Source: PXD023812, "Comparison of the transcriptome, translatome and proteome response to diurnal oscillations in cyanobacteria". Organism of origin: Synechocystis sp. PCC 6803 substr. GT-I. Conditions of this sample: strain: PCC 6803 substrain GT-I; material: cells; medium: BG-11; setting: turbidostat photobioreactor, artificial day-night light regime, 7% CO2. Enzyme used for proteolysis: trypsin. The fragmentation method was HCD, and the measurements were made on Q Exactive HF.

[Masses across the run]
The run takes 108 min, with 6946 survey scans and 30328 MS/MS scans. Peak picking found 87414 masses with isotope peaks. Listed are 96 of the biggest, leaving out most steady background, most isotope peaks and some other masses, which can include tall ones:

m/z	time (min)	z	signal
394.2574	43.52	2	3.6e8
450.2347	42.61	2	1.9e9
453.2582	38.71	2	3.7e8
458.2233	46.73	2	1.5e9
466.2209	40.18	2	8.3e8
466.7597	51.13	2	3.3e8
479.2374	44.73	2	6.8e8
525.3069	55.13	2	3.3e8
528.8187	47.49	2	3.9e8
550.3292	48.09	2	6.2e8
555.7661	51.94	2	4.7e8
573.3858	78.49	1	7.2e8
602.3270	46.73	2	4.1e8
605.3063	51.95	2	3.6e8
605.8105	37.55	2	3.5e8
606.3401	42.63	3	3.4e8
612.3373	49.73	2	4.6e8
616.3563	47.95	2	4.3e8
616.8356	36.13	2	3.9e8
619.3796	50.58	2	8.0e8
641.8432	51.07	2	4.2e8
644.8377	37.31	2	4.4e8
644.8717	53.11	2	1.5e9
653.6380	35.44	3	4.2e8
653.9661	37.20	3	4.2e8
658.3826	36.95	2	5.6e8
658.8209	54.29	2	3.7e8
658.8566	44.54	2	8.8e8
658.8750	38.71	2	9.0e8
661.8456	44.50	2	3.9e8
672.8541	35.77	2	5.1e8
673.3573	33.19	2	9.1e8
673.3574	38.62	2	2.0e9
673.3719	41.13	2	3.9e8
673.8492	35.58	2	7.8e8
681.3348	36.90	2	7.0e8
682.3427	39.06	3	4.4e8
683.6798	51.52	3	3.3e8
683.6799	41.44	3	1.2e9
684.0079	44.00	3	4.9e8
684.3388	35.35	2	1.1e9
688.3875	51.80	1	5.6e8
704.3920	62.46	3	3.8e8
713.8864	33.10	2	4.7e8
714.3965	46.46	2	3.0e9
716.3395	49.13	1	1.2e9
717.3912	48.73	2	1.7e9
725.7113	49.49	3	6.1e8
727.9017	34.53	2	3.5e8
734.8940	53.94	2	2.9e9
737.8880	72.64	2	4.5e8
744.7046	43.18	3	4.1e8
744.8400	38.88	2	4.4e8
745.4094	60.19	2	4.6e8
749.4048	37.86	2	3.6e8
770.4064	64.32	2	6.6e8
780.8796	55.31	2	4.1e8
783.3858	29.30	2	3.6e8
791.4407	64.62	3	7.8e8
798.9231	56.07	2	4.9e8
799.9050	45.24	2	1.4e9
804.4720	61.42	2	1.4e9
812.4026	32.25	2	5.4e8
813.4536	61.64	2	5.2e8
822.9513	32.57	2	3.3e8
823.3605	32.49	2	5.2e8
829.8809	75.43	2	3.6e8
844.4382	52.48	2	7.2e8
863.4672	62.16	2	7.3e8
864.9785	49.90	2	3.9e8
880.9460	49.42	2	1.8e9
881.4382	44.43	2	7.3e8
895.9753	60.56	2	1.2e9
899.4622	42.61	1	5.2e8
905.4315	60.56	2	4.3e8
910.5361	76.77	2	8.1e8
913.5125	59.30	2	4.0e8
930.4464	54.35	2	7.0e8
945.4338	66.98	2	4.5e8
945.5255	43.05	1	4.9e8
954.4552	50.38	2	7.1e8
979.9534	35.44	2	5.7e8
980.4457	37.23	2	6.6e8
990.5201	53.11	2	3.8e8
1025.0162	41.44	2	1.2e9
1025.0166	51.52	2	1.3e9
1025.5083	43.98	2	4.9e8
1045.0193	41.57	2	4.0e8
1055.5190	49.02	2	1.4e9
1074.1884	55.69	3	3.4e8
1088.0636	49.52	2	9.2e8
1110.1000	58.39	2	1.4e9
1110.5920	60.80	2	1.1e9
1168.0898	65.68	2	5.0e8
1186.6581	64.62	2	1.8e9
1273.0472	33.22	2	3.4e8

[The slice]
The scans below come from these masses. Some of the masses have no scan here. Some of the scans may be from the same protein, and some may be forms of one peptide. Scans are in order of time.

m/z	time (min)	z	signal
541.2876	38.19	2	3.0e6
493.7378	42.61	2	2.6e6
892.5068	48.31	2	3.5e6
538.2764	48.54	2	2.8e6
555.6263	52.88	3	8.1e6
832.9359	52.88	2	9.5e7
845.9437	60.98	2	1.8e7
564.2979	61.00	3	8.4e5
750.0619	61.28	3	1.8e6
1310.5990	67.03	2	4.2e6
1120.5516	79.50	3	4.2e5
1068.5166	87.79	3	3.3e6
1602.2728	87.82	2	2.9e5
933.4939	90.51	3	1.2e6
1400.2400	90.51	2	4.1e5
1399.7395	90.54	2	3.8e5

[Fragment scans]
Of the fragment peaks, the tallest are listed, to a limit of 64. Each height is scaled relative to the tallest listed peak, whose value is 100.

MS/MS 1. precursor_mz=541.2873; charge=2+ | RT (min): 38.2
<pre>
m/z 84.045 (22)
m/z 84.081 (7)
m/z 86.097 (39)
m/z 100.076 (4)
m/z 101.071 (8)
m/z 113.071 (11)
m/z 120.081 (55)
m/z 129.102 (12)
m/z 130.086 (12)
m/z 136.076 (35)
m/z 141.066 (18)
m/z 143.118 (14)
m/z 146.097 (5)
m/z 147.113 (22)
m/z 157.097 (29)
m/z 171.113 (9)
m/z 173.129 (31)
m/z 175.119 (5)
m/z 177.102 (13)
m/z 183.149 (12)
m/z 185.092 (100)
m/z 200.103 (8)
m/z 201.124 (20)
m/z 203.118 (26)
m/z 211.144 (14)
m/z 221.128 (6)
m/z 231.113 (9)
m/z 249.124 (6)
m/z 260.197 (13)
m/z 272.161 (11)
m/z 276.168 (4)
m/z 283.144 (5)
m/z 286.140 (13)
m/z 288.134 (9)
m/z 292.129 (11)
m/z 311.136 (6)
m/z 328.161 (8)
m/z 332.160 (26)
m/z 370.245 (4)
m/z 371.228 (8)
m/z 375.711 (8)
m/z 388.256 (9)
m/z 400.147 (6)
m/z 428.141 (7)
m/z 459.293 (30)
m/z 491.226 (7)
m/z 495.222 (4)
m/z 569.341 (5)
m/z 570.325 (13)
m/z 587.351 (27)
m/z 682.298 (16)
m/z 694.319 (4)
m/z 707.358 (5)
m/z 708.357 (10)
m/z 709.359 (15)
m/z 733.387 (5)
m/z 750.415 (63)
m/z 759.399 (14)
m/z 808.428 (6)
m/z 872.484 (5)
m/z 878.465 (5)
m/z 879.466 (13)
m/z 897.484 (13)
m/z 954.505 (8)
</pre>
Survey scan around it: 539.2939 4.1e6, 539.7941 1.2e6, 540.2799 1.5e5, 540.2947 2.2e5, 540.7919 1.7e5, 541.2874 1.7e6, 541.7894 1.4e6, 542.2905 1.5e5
Assigned peaks: 84.045 imm. Q-NH3 | 84.081 imm. K-NH3 | 86.097 imm. L/I | 100.076 a1 | 101.071 imm. Q | 120.081 imm. F | 129.102 y1-H2O | 130.086 y1-NH3 | 136.076 imm. Y | 147.113 y1 | 157.097 a2 | 185.092 b2 | 200.103 int(QA) | 260.197 y2 | 283.144 int(FY-CO) | 292.129 int(YQ) | 311.136 int(FY) | 328.161 int(QAQ) | 332.160 b3 | 370.245 y3-H2O | 371.228 y3-NH3 | 375.711 y6²⁺ | 388.256 y3 | 459.293 y4 | 491.226 int(YQAQ) | 495.222 b4 | 570.325 y5-NH3 | 587.351 y5 | 694.319 b6 | 733.387 y6-NH3 | 750.415 y6 | 897.484 y7 | 954.505 y8
Putative IDs:
  [+26.0157]-TGFYQAQIK: good, 90%

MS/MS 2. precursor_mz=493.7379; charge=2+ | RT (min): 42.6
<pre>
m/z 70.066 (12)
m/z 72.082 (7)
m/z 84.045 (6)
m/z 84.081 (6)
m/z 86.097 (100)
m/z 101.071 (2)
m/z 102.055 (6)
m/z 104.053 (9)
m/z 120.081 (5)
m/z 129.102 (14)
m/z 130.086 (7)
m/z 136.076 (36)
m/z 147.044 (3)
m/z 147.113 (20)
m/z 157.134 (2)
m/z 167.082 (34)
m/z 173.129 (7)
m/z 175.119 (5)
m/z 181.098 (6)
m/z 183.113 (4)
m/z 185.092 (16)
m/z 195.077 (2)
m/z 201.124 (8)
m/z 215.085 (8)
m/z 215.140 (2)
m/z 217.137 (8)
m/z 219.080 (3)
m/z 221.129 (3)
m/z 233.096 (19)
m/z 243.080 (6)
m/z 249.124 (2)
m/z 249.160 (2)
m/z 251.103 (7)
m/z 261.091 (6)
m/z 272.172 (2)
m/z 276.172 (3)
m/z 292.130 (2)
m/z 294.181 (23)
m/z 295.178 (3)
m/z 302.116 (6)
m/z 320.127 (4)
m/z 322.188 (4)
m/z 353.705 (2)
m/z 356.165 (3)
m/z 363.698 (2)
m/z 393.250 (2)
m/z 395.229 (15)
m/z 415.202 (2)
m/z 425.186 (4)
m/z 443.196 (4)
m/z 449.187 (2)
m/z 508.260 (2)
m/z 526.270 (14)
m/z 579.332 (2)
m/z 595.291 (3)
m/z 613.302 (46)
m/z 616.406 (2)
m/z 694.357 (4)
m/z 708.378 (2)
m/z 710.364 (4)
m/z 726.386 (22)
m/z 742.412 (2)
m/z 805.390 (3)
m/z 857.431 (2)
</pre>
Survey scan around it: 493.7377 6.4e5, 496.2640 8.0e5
Assigned peaks: 84.045 imm. E-H2O | 84.081 imm. K-NH3 | 86.097 imm. L/I | 102.055 a1 | 104.053 imm. M | 120.081 imm. F | 129.102 y1-H2O | 130.086 y1-NH3 | 147.113 y1 | 173.129 int(LS-CO) | 183.113 int(LS-H2O) | 201.124 int(LS) | 219.080 int(SM) | 221.129 int(TF-CO) | 233.096 a2 | 243.080 b2-H2O | 249.124 int(TF) | 261.091 b2 | 276.172 y2-H2O | 294.181 y2 | 302.116 int(SMT-H2O) | 320.127 int(SMT) | 356.165 b3-H2O | 363.698 y6²⁺ | 395.229 y3 | 443.196 b4-H2O | 508.260 y4-H2O | 526.270 y4 | 595.291 y5-H2O | 613.302 y5 | 708.378 y6-H2O | 726.386 y6 | 857.431 y7
Putative IDs:
  EMLSMTFK: firm, 99%

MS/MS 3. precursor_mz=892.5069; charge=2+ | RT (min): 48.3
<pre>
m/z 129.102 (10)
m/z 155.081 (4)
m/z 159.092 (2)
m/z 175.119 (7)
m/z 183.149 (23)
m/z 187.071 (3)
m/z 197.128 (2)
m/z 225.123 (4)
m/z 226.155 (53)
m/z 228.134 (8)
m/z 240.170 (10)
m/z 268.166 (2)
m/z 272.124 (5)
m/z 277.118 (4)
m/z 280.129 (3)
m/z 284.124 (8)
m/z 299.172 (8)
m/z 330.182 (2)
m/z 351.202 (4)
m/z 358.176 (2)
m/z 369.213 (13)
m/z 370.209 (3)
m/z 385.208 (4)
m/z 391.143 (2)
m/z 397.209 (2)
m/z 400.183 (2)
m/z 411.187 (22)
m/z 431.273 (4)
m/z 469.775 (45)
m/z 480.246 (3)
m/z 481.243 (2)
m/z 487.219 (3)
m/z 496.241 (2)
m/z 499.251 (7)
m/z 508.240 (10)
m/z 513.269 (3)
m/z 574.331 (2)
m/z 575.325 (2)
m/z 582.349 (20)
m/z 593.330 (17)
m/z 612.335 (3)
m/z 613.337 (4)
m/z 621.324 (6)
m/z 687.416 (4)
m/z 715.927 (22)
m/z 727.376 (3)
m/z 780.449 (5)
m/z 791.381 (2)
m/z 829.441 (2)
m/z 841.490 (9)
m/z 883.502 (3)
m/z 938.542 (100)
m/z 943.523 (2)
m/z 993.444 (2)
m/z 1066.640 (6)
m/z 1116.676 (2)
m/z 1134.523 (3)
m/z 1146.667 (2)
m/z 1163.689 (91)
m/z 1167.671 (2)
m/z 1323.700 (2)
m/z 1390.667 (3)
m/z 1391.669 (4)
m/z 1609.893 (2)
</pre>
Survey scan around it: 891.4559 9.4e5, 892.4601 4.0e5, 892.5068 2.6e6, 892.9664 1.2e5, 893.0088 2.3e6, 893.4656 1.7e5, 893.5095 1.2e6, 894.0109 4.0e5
Assigned peaks: 155.081 int(GP) | 175.119 y1 | 187.071 int(EG) | 197.128 a2 | 225.123 b2 | 226.155 int(PK) | 268.166 int(GPI) | 284.124 int(EGP) | 299.172 int(GIAG) | 397.209 int(IEGP) | 411.187 b4 | 469.775 y10²⁺ | 480.246 a5 | 508.240 b5 | 574.331 y6 | 582.349 y12²⁺ | 593.330 a6 | 621.324 b6 | 687.416 y7 | 715.927 y15²⁺ | 780.449 y16²⁺ | 829.441 b8-NH3 | 841.490 y9 | 883.502 precursor-H2O²⁺ | 938.542 y10 | 943.523 b9 | 1066.640 y11 | 1146.667 y12-NH3 | 1163.689 y12 | 1609.893 b17
Putative IDs:
  [-17.0265]-QIEGPIPKPPGIAGATVR: firm, 99%

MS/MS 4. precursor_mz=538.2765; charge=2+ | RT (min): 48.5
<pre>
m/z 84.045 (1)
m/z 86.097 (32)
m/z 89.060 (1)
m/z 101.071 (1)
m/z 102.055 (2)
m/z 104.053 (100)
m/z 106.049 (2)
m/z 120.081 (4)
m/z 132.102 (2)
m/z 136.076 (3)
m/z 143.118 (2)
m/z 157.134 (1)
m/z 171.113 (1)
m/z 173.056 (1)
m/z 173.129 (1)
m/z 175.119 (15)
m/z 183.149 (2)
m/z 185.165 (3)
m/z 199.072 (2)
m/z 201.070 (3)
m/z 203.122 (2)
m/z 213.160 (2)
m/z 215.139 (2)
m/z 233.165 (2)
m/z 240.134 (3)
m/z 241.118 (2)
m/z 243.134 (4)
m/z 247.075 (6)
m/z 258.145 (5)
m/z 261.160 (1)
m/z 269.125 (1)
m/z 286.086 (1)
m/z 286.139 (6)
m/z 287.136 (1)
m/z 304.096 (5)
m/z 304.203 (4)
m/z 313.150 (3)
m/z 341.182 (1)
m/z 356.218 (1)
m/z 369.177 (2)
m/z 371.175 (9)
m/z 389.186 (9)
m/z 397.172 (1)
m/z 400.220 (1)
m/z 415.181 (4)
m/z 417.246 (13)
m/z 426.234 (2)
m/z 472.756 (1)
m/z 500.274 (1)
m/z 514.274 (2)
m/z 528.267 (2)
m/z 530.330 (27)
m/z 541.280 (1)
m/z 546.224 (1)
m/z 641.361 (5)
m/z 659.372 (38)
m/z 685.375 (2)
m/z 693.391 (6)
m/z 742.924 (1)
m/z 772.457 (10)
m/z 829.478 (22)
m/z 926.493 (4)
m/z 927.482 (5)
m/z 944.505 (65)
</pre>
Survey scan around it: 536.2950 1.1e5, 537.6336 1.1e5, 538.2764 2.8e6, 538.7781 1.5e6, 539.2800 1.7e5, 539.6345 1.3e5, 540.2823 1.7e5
Assigned peaks: 84.045 imm. E-H2O | 86.097 imm. L/I | 102.055 imm. E | 104.053 imm. M | 143.118 int(GL-CO) | 171.113 int(GL) | 173.056 int(N[+0.9840]G) | 175.119 y1 | 215.139 int(LE-CO) | 243.134 int(LE) | 247.075 b2 | 286.086 b3-H2O | 286.139 int(N[+0.9840]GL) | 287.136 y2-NH3 | 304.096 b3 | 356.218 int(LEL) | 400.220 y3-NH3 | 415.181 int(N[+0.9840]GLE) | 417.246 y3 | 472.756 y8²⁺ | 530.330 y4 | 546.224 b5 | 641.361 y5-H2O | 659.372 y5 | 772.457 y6 | 829.478 y7 | 926.493 y8-H2O | 927.482 y8-NH3 | 944.505 y8
Putative IDs:
  MN[+0.9840]GLELLER: firm, 99%

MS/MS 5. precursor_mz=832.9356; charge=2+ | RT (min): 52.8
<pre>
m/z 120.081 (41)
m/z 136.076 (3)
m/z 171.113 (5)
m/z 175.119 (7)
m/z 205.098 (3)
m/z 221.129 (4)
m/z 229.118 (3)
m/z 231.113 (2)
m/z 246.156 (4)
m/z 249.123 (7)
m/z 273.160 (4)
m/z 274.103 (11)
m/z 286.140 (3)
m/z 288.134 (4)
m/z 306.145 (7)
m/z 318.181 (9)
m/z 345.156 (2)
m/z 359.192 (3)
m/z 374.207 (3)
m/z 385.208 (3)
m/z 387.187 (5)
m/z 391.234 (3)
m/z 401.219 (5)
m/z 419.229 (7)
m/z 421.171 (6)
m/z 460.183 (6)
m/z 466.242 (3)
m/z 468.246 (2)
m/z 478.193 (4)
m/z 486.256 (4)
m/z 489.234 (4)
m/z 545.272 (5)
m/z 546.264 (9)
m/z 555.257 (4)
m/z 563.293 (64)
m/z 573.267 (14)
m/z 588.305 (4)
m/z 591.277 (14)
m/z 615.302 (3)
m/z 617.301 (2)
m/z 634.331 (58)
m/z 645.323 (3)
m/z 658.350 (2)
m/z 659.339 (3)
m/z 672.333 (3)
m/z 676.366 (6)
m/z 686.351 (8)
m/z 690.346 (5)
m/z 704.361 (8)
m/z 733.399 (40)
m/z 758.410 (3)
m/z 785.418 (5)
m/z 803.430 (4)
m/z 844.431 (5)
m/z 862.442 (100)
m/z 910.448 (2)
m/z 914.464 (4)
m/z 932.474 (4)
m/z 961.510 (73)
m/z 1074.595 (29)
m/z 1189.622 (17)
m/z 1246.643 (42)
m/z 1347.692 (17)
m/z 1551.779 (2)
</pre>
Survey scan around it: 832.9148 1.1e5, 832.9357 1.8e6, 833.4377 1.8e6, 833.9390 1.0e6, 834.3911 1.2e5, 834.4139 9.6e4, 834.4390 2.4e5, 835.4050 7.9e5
Assigned peaks: 120.081 imm. F | 136.076 imm. Y | 171.113 b2 | 175.119 y1 | 205.098 int(GF) | 221.129 int(FT-CO) | 229.118 int(DL) | 231.113 int(FT-H2O) | 246.156 y2 | 249.123 int(FT) | 274.103 int(TGD) | 286.140 int(GDL) | 288.134 int(GFT-H2O) | 306.145 int(GFT) | 318.181 b3 | 385.208 int(GDLV) | 387.187 int(TGDL) | 391.234 a4 | 401.219 b4-H2O | 419.229 b4 | 421.171 int(FTGD) | 466.242 y4 | 546.264 y5-NH3 | 563.293 y5 | 573.267 b6-H2O | 591.277 b6 | 617.301 y6-NH3 | 634.331 y6 | 676.366 a7 | 686.351 b7-H2O | 704.361 b7 | 733.399 y7 | 785.418 b8-H2O | 803.430 b8 | 844.431 y8-H2O | 862.442 y8 | 914.464 b9-H2O | 932.474 b9 | 961.510 y9 | 1074.595 y10 | 1189.622 y11 | 1246.643 y12 | 1347.692 y13 | 1551.779 y15
Putative IDs:
  LGFTGDLVEVAPGYAR: firm, 99%

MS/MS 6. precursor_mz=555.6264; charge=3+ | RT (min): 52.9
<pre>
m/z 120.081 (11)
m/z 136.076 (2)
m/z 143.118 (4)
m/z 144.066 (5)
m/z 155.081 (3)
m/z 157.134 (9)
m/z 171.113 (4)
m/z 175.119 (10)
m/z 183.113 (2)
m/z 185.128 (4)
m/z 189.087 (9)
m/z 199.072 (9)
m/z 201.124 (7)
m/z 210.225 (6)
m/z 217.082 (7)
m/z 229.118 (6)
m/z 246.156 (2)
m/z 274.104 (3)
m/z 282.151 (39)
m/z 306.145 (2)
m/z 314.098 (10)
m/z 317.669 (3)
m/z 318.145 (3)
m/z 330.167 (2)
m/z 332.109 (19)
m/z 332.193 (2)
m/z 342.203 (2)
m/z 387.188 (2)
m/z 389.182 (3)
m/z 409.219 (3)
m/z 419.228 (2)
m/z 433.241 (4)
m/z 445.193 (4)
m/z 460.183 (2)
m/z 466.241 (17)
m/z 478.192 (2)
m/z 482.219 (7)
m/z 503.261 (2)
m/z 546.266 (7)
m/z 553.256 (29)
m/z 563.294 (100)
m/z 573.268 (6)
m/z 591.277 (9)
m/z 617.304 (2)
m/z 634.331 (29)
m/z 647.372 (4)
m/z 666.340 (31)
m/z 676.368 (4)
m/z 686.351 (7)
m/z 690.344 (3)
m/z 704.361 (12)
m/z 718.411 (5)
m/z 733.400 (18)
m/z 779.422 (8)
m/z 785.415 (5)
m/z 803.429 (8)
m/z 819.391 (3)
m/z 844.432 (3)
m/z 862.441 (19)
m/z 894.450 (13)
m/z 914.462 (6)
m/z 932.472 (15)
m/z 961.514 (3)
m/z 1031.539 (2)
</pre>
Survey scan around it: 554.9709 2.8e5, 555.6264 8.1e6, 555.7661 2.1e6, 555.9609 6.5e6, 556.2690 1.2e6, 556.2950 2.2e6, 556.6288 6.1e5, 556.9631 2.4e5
The same neutral mass as scan 5, in a different charge state and at about the same time. Shared peaks include scan 5's y1, y2, y4, y5, y6, y7, y8 and y9.
Assigned peaks: 120.081 imm. F | 136.076 imm. Y | 143.118 a2 | 155.081 int(PG) | 171.113 b2 | 175.119 y1 | 201.124 int(DL-CO) | 229.118 int(DL) | 246.156 y2 | 274.104 int(TGD) | 282.151 y5²⁺ | 306.145 int(GFT) | 317.669 y6²⁺ | 318.145 int(PGY) | 342.203 int(LVE) | 387.188 int(TGDL) | 389.182 int(APGY) | 409.219 y3 | 419.228 b4 | 466.241 y4 | 546.266 y5-NH3 | 563.294 y5 | 573.268 b6-H2O | 591.277 b6 | 617.304 y6-NH3 | 634.331 y6 | 676.368 a7 | 686.351 b7-H2O | 704.361 b7 | 733.400 y7 | 785.415 b8-H2O | 803.429 b8 | 844.432 y8-H2O | 862.441 y8 | 914.462 b9-H2O | 932.472 b9 | 961.514 y9 | 1031.539 b10
Putative IDs:
  LGFTGDLVEVAPGYAR: firm, 99%
Apparently also in the isolation window: DTDLLAC[+57.0215]FR [z=2] - 217.082 b2 | 332.109 b3 | 445.193 b4 | 482.219 y3 | 553.256 y4 | 666.340 y5 | 779.422 y6 | 894.450 y7

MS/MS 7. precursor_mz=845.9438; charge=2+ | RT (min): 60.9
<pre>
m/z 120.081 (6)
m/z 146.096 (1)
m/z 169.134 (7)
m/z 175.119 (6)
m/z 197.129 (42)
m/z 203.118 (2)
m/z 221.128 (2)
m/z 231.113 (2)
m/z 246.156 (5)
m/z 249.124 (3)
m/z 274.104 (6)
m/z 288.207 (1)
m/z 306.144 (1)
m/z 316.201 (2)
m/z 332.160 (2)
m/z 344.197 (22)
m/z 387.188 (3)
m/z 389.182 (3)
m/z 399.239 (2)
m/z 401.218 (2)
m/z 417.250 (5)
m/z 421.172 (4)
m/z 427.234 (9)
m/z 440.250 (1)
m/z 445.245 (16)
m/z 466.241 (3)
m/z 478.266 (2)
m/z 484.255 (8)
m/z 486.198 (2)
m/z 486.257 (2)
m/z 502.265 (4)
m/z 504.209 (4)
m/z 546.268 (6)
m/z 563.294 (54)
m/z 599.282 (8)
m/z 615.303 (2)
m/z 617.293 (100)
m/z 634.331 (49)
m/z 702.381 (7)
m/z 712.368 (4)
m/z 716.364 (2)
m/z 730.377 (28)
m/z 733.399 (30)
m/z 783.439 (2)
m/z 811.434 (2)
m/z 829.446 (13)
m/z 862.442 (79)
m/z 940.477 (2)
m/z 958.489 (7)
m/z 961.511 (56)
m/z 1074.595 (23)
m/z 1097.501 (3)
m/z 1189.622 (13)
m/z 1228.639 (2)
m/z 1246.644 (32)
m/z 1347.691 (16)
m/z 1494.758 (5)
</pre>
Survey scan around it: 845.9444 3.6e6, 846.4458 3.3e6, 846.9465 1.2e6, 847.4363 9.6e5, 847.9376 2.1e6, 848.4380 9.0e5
Relative to scan 6, this peptide measures about 26.02 Da heavier. The peaks in common include that scan's y1, y2, y4, y5, y6, y7, y8 and y9. Moved by the same mass: scan 6's b2 to 197.129, b4 to 445.245, b6 to 617.293, b7 to 730.377, b8 to 829.446.
Assigned peaks: 120.081 imm. F | 169.134 a2 | 175.119 y1 | 197.129 b2 | 221.128 int(FT-CO) | 231.113 int(FT-H2O) | 246.156 y2 | 249.124 int(FT) | 274.104 int(TGD) | 306.144 int(GFT) | 316.201 a3 | 344.197 b3 | 387.188 int(TGDL) | 389.182 int(APGY) | 417.250 a4 | 421.172 int(FTGD) | 427.234 b4-H2O | 445.245 b4 | 466.241 y4 | 484.255 b5-H2O | 502.265 b5 | 546.268 y5-NH3 | 563.294 y5 | 599.282 b6-H2O | 617.293 b6 | 634.331 y6 | 702.381 a7 | 712.368 b7-H2O | 730.377 b7 | 733.399 y7 | 811.434 b8-H2O | 829.446 b8 | 862.442 y8 | 940.477 b9-H2O | 958.489 b9 | 961.511 y9 | 1074.595 y10 | 1189.622 y11 | 1228.639 y12-H2O | 1246.644 y12 | 1347.691 y13 | 1494.758 y14
Putative IDs:
  [+26.0157]-LGFTGDLVEVAPGYAR: good, 85%

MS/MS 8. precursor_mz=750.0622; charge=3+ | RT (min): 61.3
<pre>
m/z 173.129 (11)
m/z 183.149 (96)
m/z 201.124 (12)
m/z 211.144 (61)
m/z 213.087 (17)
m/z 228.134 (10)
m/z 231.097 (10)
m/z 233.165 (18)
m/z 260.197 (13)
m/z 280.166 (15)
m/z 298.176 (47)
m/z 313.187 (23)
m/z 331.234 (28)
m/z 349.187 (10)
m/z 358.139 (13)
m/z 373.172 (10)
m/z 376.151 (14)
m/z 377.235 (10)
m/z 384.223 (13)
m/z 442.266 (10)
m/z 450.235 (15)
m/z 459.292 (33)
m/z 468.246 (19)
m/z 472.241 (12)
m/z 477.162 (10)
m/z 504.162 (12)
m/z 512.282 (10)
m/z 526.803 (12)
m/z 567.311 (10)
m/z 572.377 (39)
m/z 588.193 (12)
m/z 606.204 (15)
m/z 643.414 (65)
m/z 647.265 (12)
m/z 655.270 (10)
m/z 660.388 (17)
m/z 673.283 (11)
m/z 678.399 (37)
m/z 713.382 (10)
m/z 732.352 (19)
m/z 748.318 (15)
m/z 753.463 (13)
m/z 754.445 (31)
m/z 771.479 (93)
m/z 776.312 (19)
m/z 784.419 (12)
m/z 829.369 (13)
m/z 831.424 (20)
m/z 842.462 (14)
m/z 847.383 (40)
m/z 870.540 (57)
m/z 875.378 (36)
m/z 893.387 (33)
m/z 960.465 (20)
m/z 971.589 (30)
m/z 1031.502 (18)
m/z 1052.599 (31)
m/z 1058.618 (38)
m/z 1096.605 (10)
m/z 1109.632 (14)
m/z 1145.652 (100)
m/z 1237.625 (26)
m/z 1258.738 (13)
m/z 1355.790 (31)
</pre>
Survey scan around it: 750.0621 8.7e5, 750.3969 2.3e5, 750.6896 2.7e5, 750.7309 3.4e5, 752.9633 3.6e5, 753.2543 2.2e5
Assigned peaks: nothing assigned
Putative IDs: no confident match

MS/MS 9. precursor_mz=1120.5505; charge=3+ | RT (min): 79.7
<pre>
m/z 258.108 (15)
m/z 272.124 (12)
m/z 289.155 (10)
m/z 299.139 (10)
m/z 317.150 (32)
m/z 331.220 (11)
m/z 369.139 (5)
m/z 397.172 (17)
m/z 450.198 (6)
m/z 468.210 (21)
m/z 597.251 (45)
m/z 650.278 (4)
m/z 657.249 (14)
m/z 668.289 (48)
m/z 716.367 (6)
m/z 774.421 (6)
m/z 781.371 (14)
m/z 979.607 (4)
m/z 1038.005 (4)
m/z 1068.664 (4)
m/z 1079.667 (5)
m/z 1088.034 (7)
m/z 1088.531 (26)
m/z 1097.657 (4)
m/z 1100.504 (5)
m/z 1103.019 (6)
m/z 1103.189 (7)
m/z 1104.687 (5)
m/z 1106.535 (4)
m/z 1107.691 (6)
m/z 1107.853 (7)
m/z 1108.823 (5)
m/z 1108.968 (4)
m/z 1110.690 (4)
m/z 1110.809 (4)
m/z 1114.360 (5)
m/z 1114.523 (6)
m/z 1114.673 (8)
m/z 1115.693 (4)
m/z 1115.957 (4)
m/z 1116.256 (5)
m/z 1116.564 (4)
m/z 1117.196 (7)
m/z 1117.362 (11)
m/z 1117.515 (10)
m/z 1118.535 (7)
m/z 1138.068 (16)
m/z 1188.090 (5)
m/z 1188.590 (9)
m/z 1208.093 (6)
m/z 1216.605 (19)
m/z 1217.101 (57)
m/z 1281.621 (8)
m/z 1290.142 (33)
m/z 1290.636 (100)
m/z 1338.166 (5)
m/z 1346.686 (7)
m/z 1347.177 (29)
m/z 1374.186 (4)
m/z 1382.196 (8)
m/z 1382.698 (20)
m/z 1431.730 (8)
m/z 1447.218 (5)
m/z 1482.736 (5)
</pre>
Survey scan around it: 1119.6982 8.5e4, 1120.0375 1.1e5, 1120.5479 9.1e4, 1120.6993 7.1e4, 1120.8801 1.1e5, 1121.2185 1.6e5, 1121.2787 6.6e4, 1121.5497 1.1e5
Assigned peaks: 258.108 int(GEA) | 272.124 int(AEA) | 331.220 y2 | 397.172 b4 | 450.198 b5-H2O | 468.210 b5 | 597.251 b6 | 650.278 b7-H2O | 668.289 b7 | 774.421 y6 | 781.371 b8 | 1088.034 y20²⁺ | 1188.090 y22²⁺ | 1188.590 y22²⁺ 13C | 1208.093 y23-NH3²⁺ | 1216.605 y23²⁺ | 1281.621 y24-NH3²⁺ | 1290.142 y24²⁺ | 1338.166 y25-NH3²⁺ | 1346.686 y25²⁺ | 1382.196 y26²⁺ | 1382.698 y26²⁺ 13C
Putative IDs:
  [-17.0265]-QVGEAEAIFGTVTTQEVADAVEAATNQSLDRR: good, 90%

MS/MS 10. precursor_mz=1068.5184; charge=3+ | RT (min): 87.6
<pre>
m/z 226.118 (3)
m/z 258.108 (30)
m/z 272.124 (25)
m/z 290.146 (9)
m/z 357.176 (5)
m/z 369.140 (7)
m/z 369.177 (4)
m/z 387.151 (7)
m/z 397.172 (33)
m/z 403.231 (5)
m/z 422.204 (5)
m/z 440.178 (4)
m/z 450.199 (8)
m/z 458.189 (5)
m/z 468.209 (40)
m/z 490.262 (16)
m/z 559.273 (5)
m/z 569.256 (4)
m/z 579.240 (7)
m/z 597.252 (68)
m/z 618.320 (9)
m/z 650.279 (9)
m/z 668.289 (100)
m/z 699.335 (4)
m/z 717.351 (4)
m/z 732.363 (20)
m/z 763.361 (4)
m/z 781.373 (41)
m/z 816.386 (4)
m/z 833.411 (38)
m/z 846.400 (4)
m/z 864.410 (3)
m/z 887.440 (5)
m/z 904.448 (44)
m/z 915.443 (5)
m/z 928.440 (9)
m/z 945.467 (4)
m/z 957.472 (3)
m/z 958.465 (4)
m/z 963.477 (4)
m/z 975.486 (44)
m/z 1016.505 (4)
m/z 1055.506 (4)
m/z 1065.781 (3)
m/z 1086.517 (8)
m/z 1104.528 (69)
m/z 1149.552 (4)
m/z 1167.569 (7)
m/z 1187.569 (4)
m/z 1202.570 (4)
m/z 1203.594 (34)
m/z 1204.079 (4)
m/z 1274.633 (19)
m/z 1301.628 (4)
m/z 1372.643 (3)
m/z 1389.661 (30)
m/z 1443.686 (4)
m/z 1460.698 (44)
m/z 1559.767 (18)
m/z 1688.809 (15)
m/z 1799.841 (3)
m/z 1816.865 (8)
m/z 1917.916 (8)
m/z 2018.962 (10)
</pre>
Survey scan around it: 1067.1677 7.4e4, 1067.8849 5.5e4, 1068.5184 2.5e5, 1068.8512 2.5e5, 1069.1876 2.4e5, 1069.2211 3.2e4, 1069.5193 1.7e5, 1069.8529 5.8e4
Relative to scan 9, this peptide measures about 156.10 Da lighter. The peaks in common include that scan's b4, b5, b6, b7 and b8. Moved by the same mass: that scan's y6 to 618.320 (y5 here).
Assigned peaks: 258.108 int(QE) | 272.124 int(AEA) | 290.146 y2 | 357.176 int(QEV) | 369.177 a4 | 387.151 int(GEAE) | 397.172 b4 | 403.231 y3 | 450.199 b5-H2O | 468.209 b5 | 490.262 y4 | 569.256 a6 | 579.240 b6-H2O | 597.252 b6 | 618.320 y5 | 650.279 b7-H2O | 668.289 b7 | 732.363 y6 | 763.361 b8-H2O | 781.373 b8 | 816.386 y7-NH3 | 833.411 y7 | 904.448 y8 | 928.440 b9 | 957.472 y9-H2O | 958.465 y9-NH3 | 975.486 y9 | 1086.517 b11 | 1104.528 y10 | 1167.569 b12-H2O | 1203.594 y11 | 1274.633 y12 | 1372.643 y13-NH3 | 1389.661 y13 | 1460.698 y14 | 1559.767 y15 | 1688.809 y16 | 1799.841 y17-NH3 | 1816.865 y17 | 1917.916 y18 | 2018.962 y19
Putative IDs:
  [-17.0265]-QVGEAEAIFGTVTTQEVADAVEAATNQSLDR: firm, 99%

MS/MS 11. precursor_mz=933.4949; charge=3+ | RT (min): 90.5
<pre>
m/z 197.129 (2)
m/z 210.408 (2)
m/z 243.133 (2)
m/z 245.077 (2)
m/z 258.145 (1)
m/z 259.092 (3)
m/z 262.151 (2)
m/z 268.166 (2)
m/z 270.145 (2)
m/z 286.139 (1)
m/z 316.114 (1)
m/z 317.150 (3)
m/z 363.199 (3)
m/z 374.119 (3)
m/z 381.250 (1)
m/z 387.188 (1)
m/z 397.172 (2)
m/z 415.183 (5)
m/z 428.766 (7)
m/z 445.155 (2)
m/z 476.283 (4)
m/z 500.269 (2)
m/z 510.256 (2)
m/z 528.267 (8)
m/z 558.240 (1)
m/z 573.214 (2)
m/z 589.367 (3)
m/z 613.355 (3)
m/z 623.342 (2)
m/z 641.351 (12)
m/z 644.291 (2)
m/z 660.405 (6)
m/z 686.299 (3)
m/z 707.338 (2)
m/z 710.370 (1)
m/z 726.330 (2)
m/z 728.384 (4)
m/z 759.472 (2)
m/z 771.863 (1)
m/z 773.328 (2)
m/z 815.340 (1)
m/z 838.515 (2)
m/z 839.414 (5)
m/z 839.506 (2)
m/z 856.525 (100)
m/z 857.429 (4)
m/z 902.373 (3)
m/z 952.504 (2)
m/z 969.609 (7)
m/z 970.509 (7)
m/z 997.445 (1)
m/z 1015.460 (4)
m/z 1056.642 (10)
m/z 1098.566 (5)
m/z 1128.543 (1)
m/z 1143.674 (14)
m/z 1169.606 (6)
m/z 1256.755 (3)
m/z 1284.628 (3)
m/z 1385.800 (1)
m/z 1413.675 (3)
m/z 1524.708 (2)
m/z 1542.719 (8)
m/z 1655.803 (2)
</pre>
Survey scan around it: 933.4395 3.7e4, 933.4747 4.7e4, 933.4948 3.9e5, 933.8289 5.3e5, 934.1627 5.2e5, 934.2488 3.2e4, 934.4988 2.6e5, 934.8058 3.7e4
Assigned peaks: 197.129 int(PV) | 243.133 int(LE) | 245.077 int(DE) | 258.145 a3 | 259.092 int(EE) | 262.151 y2 | 268.166 int(PVA) | 286.139 b3 | 316.114 int(ADE) | 363.199 y3 | 374.119 int(DEE) | 381.250 int(IPVA) | 387.188 a4 | 397.172 b4-H2O | 415.183 b4 | 428.766 y8²⁺ | 445.155 int(ADEE) | 476.283 y4 | 500.269 a5 | 510.256 b5-H2O | 528.267 b5 | 589.367 y5 | 613.355 a6 | 623.342 b6-H2O | 641.351 b6 | 660.405 y6 | 710.370 b7-H2O | 728.384 b7 | 759.472 y7 | 838.515 y8-H2O | 839.414 b8-H2O | 839.506 y8-NH3 | 856.525 y8 | 857.429 b8 | 952.504 b9-H2O | 969.609 y9 | 970.509 b9 | 1056.642 y10 | 1098.566 b10 | 1143.674 y11 | 1169.606 b11 | 1256.755 y12 | 1284.628 b12 | 1385.800 y13 | 1413.675 b13 | 1524.708 b14-H2O | 1542.719 b14 | 1655.803 b15
Putative IDs:
  N[+0.9840]GLELLSELQADEELSSIPVALLTSR: firm, 99%

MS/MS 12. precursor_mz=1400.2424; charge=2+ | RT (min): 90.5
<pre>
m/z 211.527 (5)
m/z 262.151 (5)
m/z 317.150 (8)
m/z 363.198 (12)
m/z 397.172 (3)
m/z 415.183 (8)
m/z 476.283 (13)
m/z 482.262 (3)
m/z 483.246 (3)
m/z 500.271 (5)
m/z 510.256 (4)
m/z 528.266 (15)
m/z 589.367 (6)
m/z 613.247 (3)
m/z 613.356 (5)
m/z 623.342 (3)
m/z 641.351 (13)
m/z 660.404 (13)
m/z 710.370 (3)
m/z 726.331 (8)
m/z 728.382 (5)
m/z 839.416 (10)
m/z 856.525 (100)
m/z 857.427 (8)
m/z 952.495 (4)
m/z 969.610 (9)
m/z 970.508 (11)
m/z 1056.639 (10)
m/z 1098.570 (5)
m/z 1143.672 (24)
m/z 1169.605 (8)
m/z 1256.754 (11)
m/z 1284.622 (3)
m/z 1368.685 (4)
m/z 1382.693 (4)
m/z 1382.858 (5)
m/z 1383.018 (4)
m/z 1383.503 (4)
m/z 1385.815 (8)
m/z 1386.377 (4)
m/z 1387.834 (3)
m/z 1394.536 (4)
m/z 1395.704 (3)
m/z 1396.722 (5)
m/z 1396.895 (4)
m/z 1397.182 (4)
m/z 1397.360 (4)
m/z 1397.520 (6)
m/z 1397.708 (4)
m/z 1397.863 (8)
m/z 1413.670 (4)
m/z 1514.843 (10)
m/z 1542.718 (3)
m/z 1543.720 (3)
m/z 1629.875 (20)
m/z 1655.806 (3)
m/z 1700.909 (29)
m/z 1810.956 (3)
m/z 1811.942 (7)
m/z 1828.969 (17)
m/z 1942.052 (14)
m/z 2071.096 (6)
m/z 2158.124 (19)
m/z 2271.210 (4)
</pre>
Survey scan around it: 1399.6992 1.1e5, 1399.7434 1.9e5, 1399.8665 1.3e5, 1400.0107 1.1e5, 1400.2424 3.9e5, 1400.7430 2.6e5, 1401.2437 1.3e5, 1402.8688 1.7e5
Assigned peaks: 262.151 y2 | 363.198 y3 | 397.172 b4-H2O | 415.183 b4 | 476.283 y4 | 500.271 a5 | 510.256 b5-H2O | 528.266 b5 | 589.367 y5 | 613.356 a6 | 623.342 b6-H2O | 641.351 b6 | 660.404 y6 | 710.370 b7-H2O | 728.382 b7 | 839.416 b8-H2O | 856.525 y8 | 857.427 b8 | 952.495 b9-H2O | 969.610 y9 | 970.508 b9 | 1056.639 y10 | 1098.570 b10 | 1143.672 y11 | 1169.605 b11 | 1256.754 y12 | 1284.622 b12 | 1413.670 b13 | 1514.843 y14 | 1542.718 b14 | 1543.720 b14 13C | 1629.875 y15 | 1655.806 b15 | 1700.909 y16 | 1810.956 y17-H2O | 1811.942 y17-NH3 | 1828.969 y17 | 1942.052 y18 | 2071.096 y19 | 2158.124 y20 | 2271.210 y21
Putative IDs:
  N[+0.9840]GLELLSELQADEELSSIPVALLTSR at M+1: good, 90%

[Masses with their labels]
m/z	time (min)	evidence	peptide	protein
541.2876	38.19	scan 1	[+26.0157]-TGFYQAQIK	rplI
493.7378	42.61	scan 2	EMLSMTFK	histidine kinase (Q55527)
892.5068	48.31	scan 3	[-17.0265]-QIEGPIPKPPGIAGATVR	histidine kinase (Q55527)
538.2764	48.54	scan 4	MN[+0.9840]GLELLER	histidine kinase (Q55527)
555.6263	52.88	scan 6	LGFTGDLVEVAPGYAR	rplI
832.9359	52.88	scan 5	LGFTGDLVEVAPGYAR	rplI
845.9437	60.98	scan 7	[+26.0157]-LGFTGDLVEVAPGYAR	rplI
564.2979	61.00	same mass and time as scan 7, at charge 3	[+26.0157]-LGFTGDLVEVAPGYAR	rplI
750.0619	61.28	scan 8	no label	-
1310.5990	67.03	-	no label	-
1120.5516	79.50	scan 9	[-17.0265]-QVGEAEAIFGTVTTQEVADAVEAATNQSLDRR	rplI
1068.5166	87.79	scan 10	[-17.0265]-QVGEAEAIFGTVTTQEVADAVEAATNQSLDR	rplI
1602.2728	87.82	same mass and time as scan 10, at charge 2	[-17.0265]-QVGEAEAIFGTVTTQEVADAVEAATNQSLDR	rplI
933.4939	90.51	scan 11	N[+0.9840]GLELLSELQADEELSSIPVALLTSR	histidine kinase (Q55527)
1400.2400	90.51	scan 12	N[+0.9840]GLELLSELQADEELSSIPVALLTSR at M+1	histidine kinase (Q55527)
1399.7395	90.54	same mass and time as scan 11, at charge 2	N[+0.9840]GLELLSELQADEELSSIPVALLTSR	histidine kinase (Q55527)

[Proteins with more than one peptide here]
- Scans 1, 5, 6, 7, 9 and 10: 4 peptides of Large ribosomal subunit protein bL9 (rplI, P42352). These scans cover residues 16-31, 87-118 and 128-136 of its 152 residues.
- Scans 2, 3, 4, 11 and 12: 4 peptides of histidine kinase (slr0322, Q55527). These scans cover residues 737-754, 858-883, 975-982 and 1019-1027 of its 1095 residues.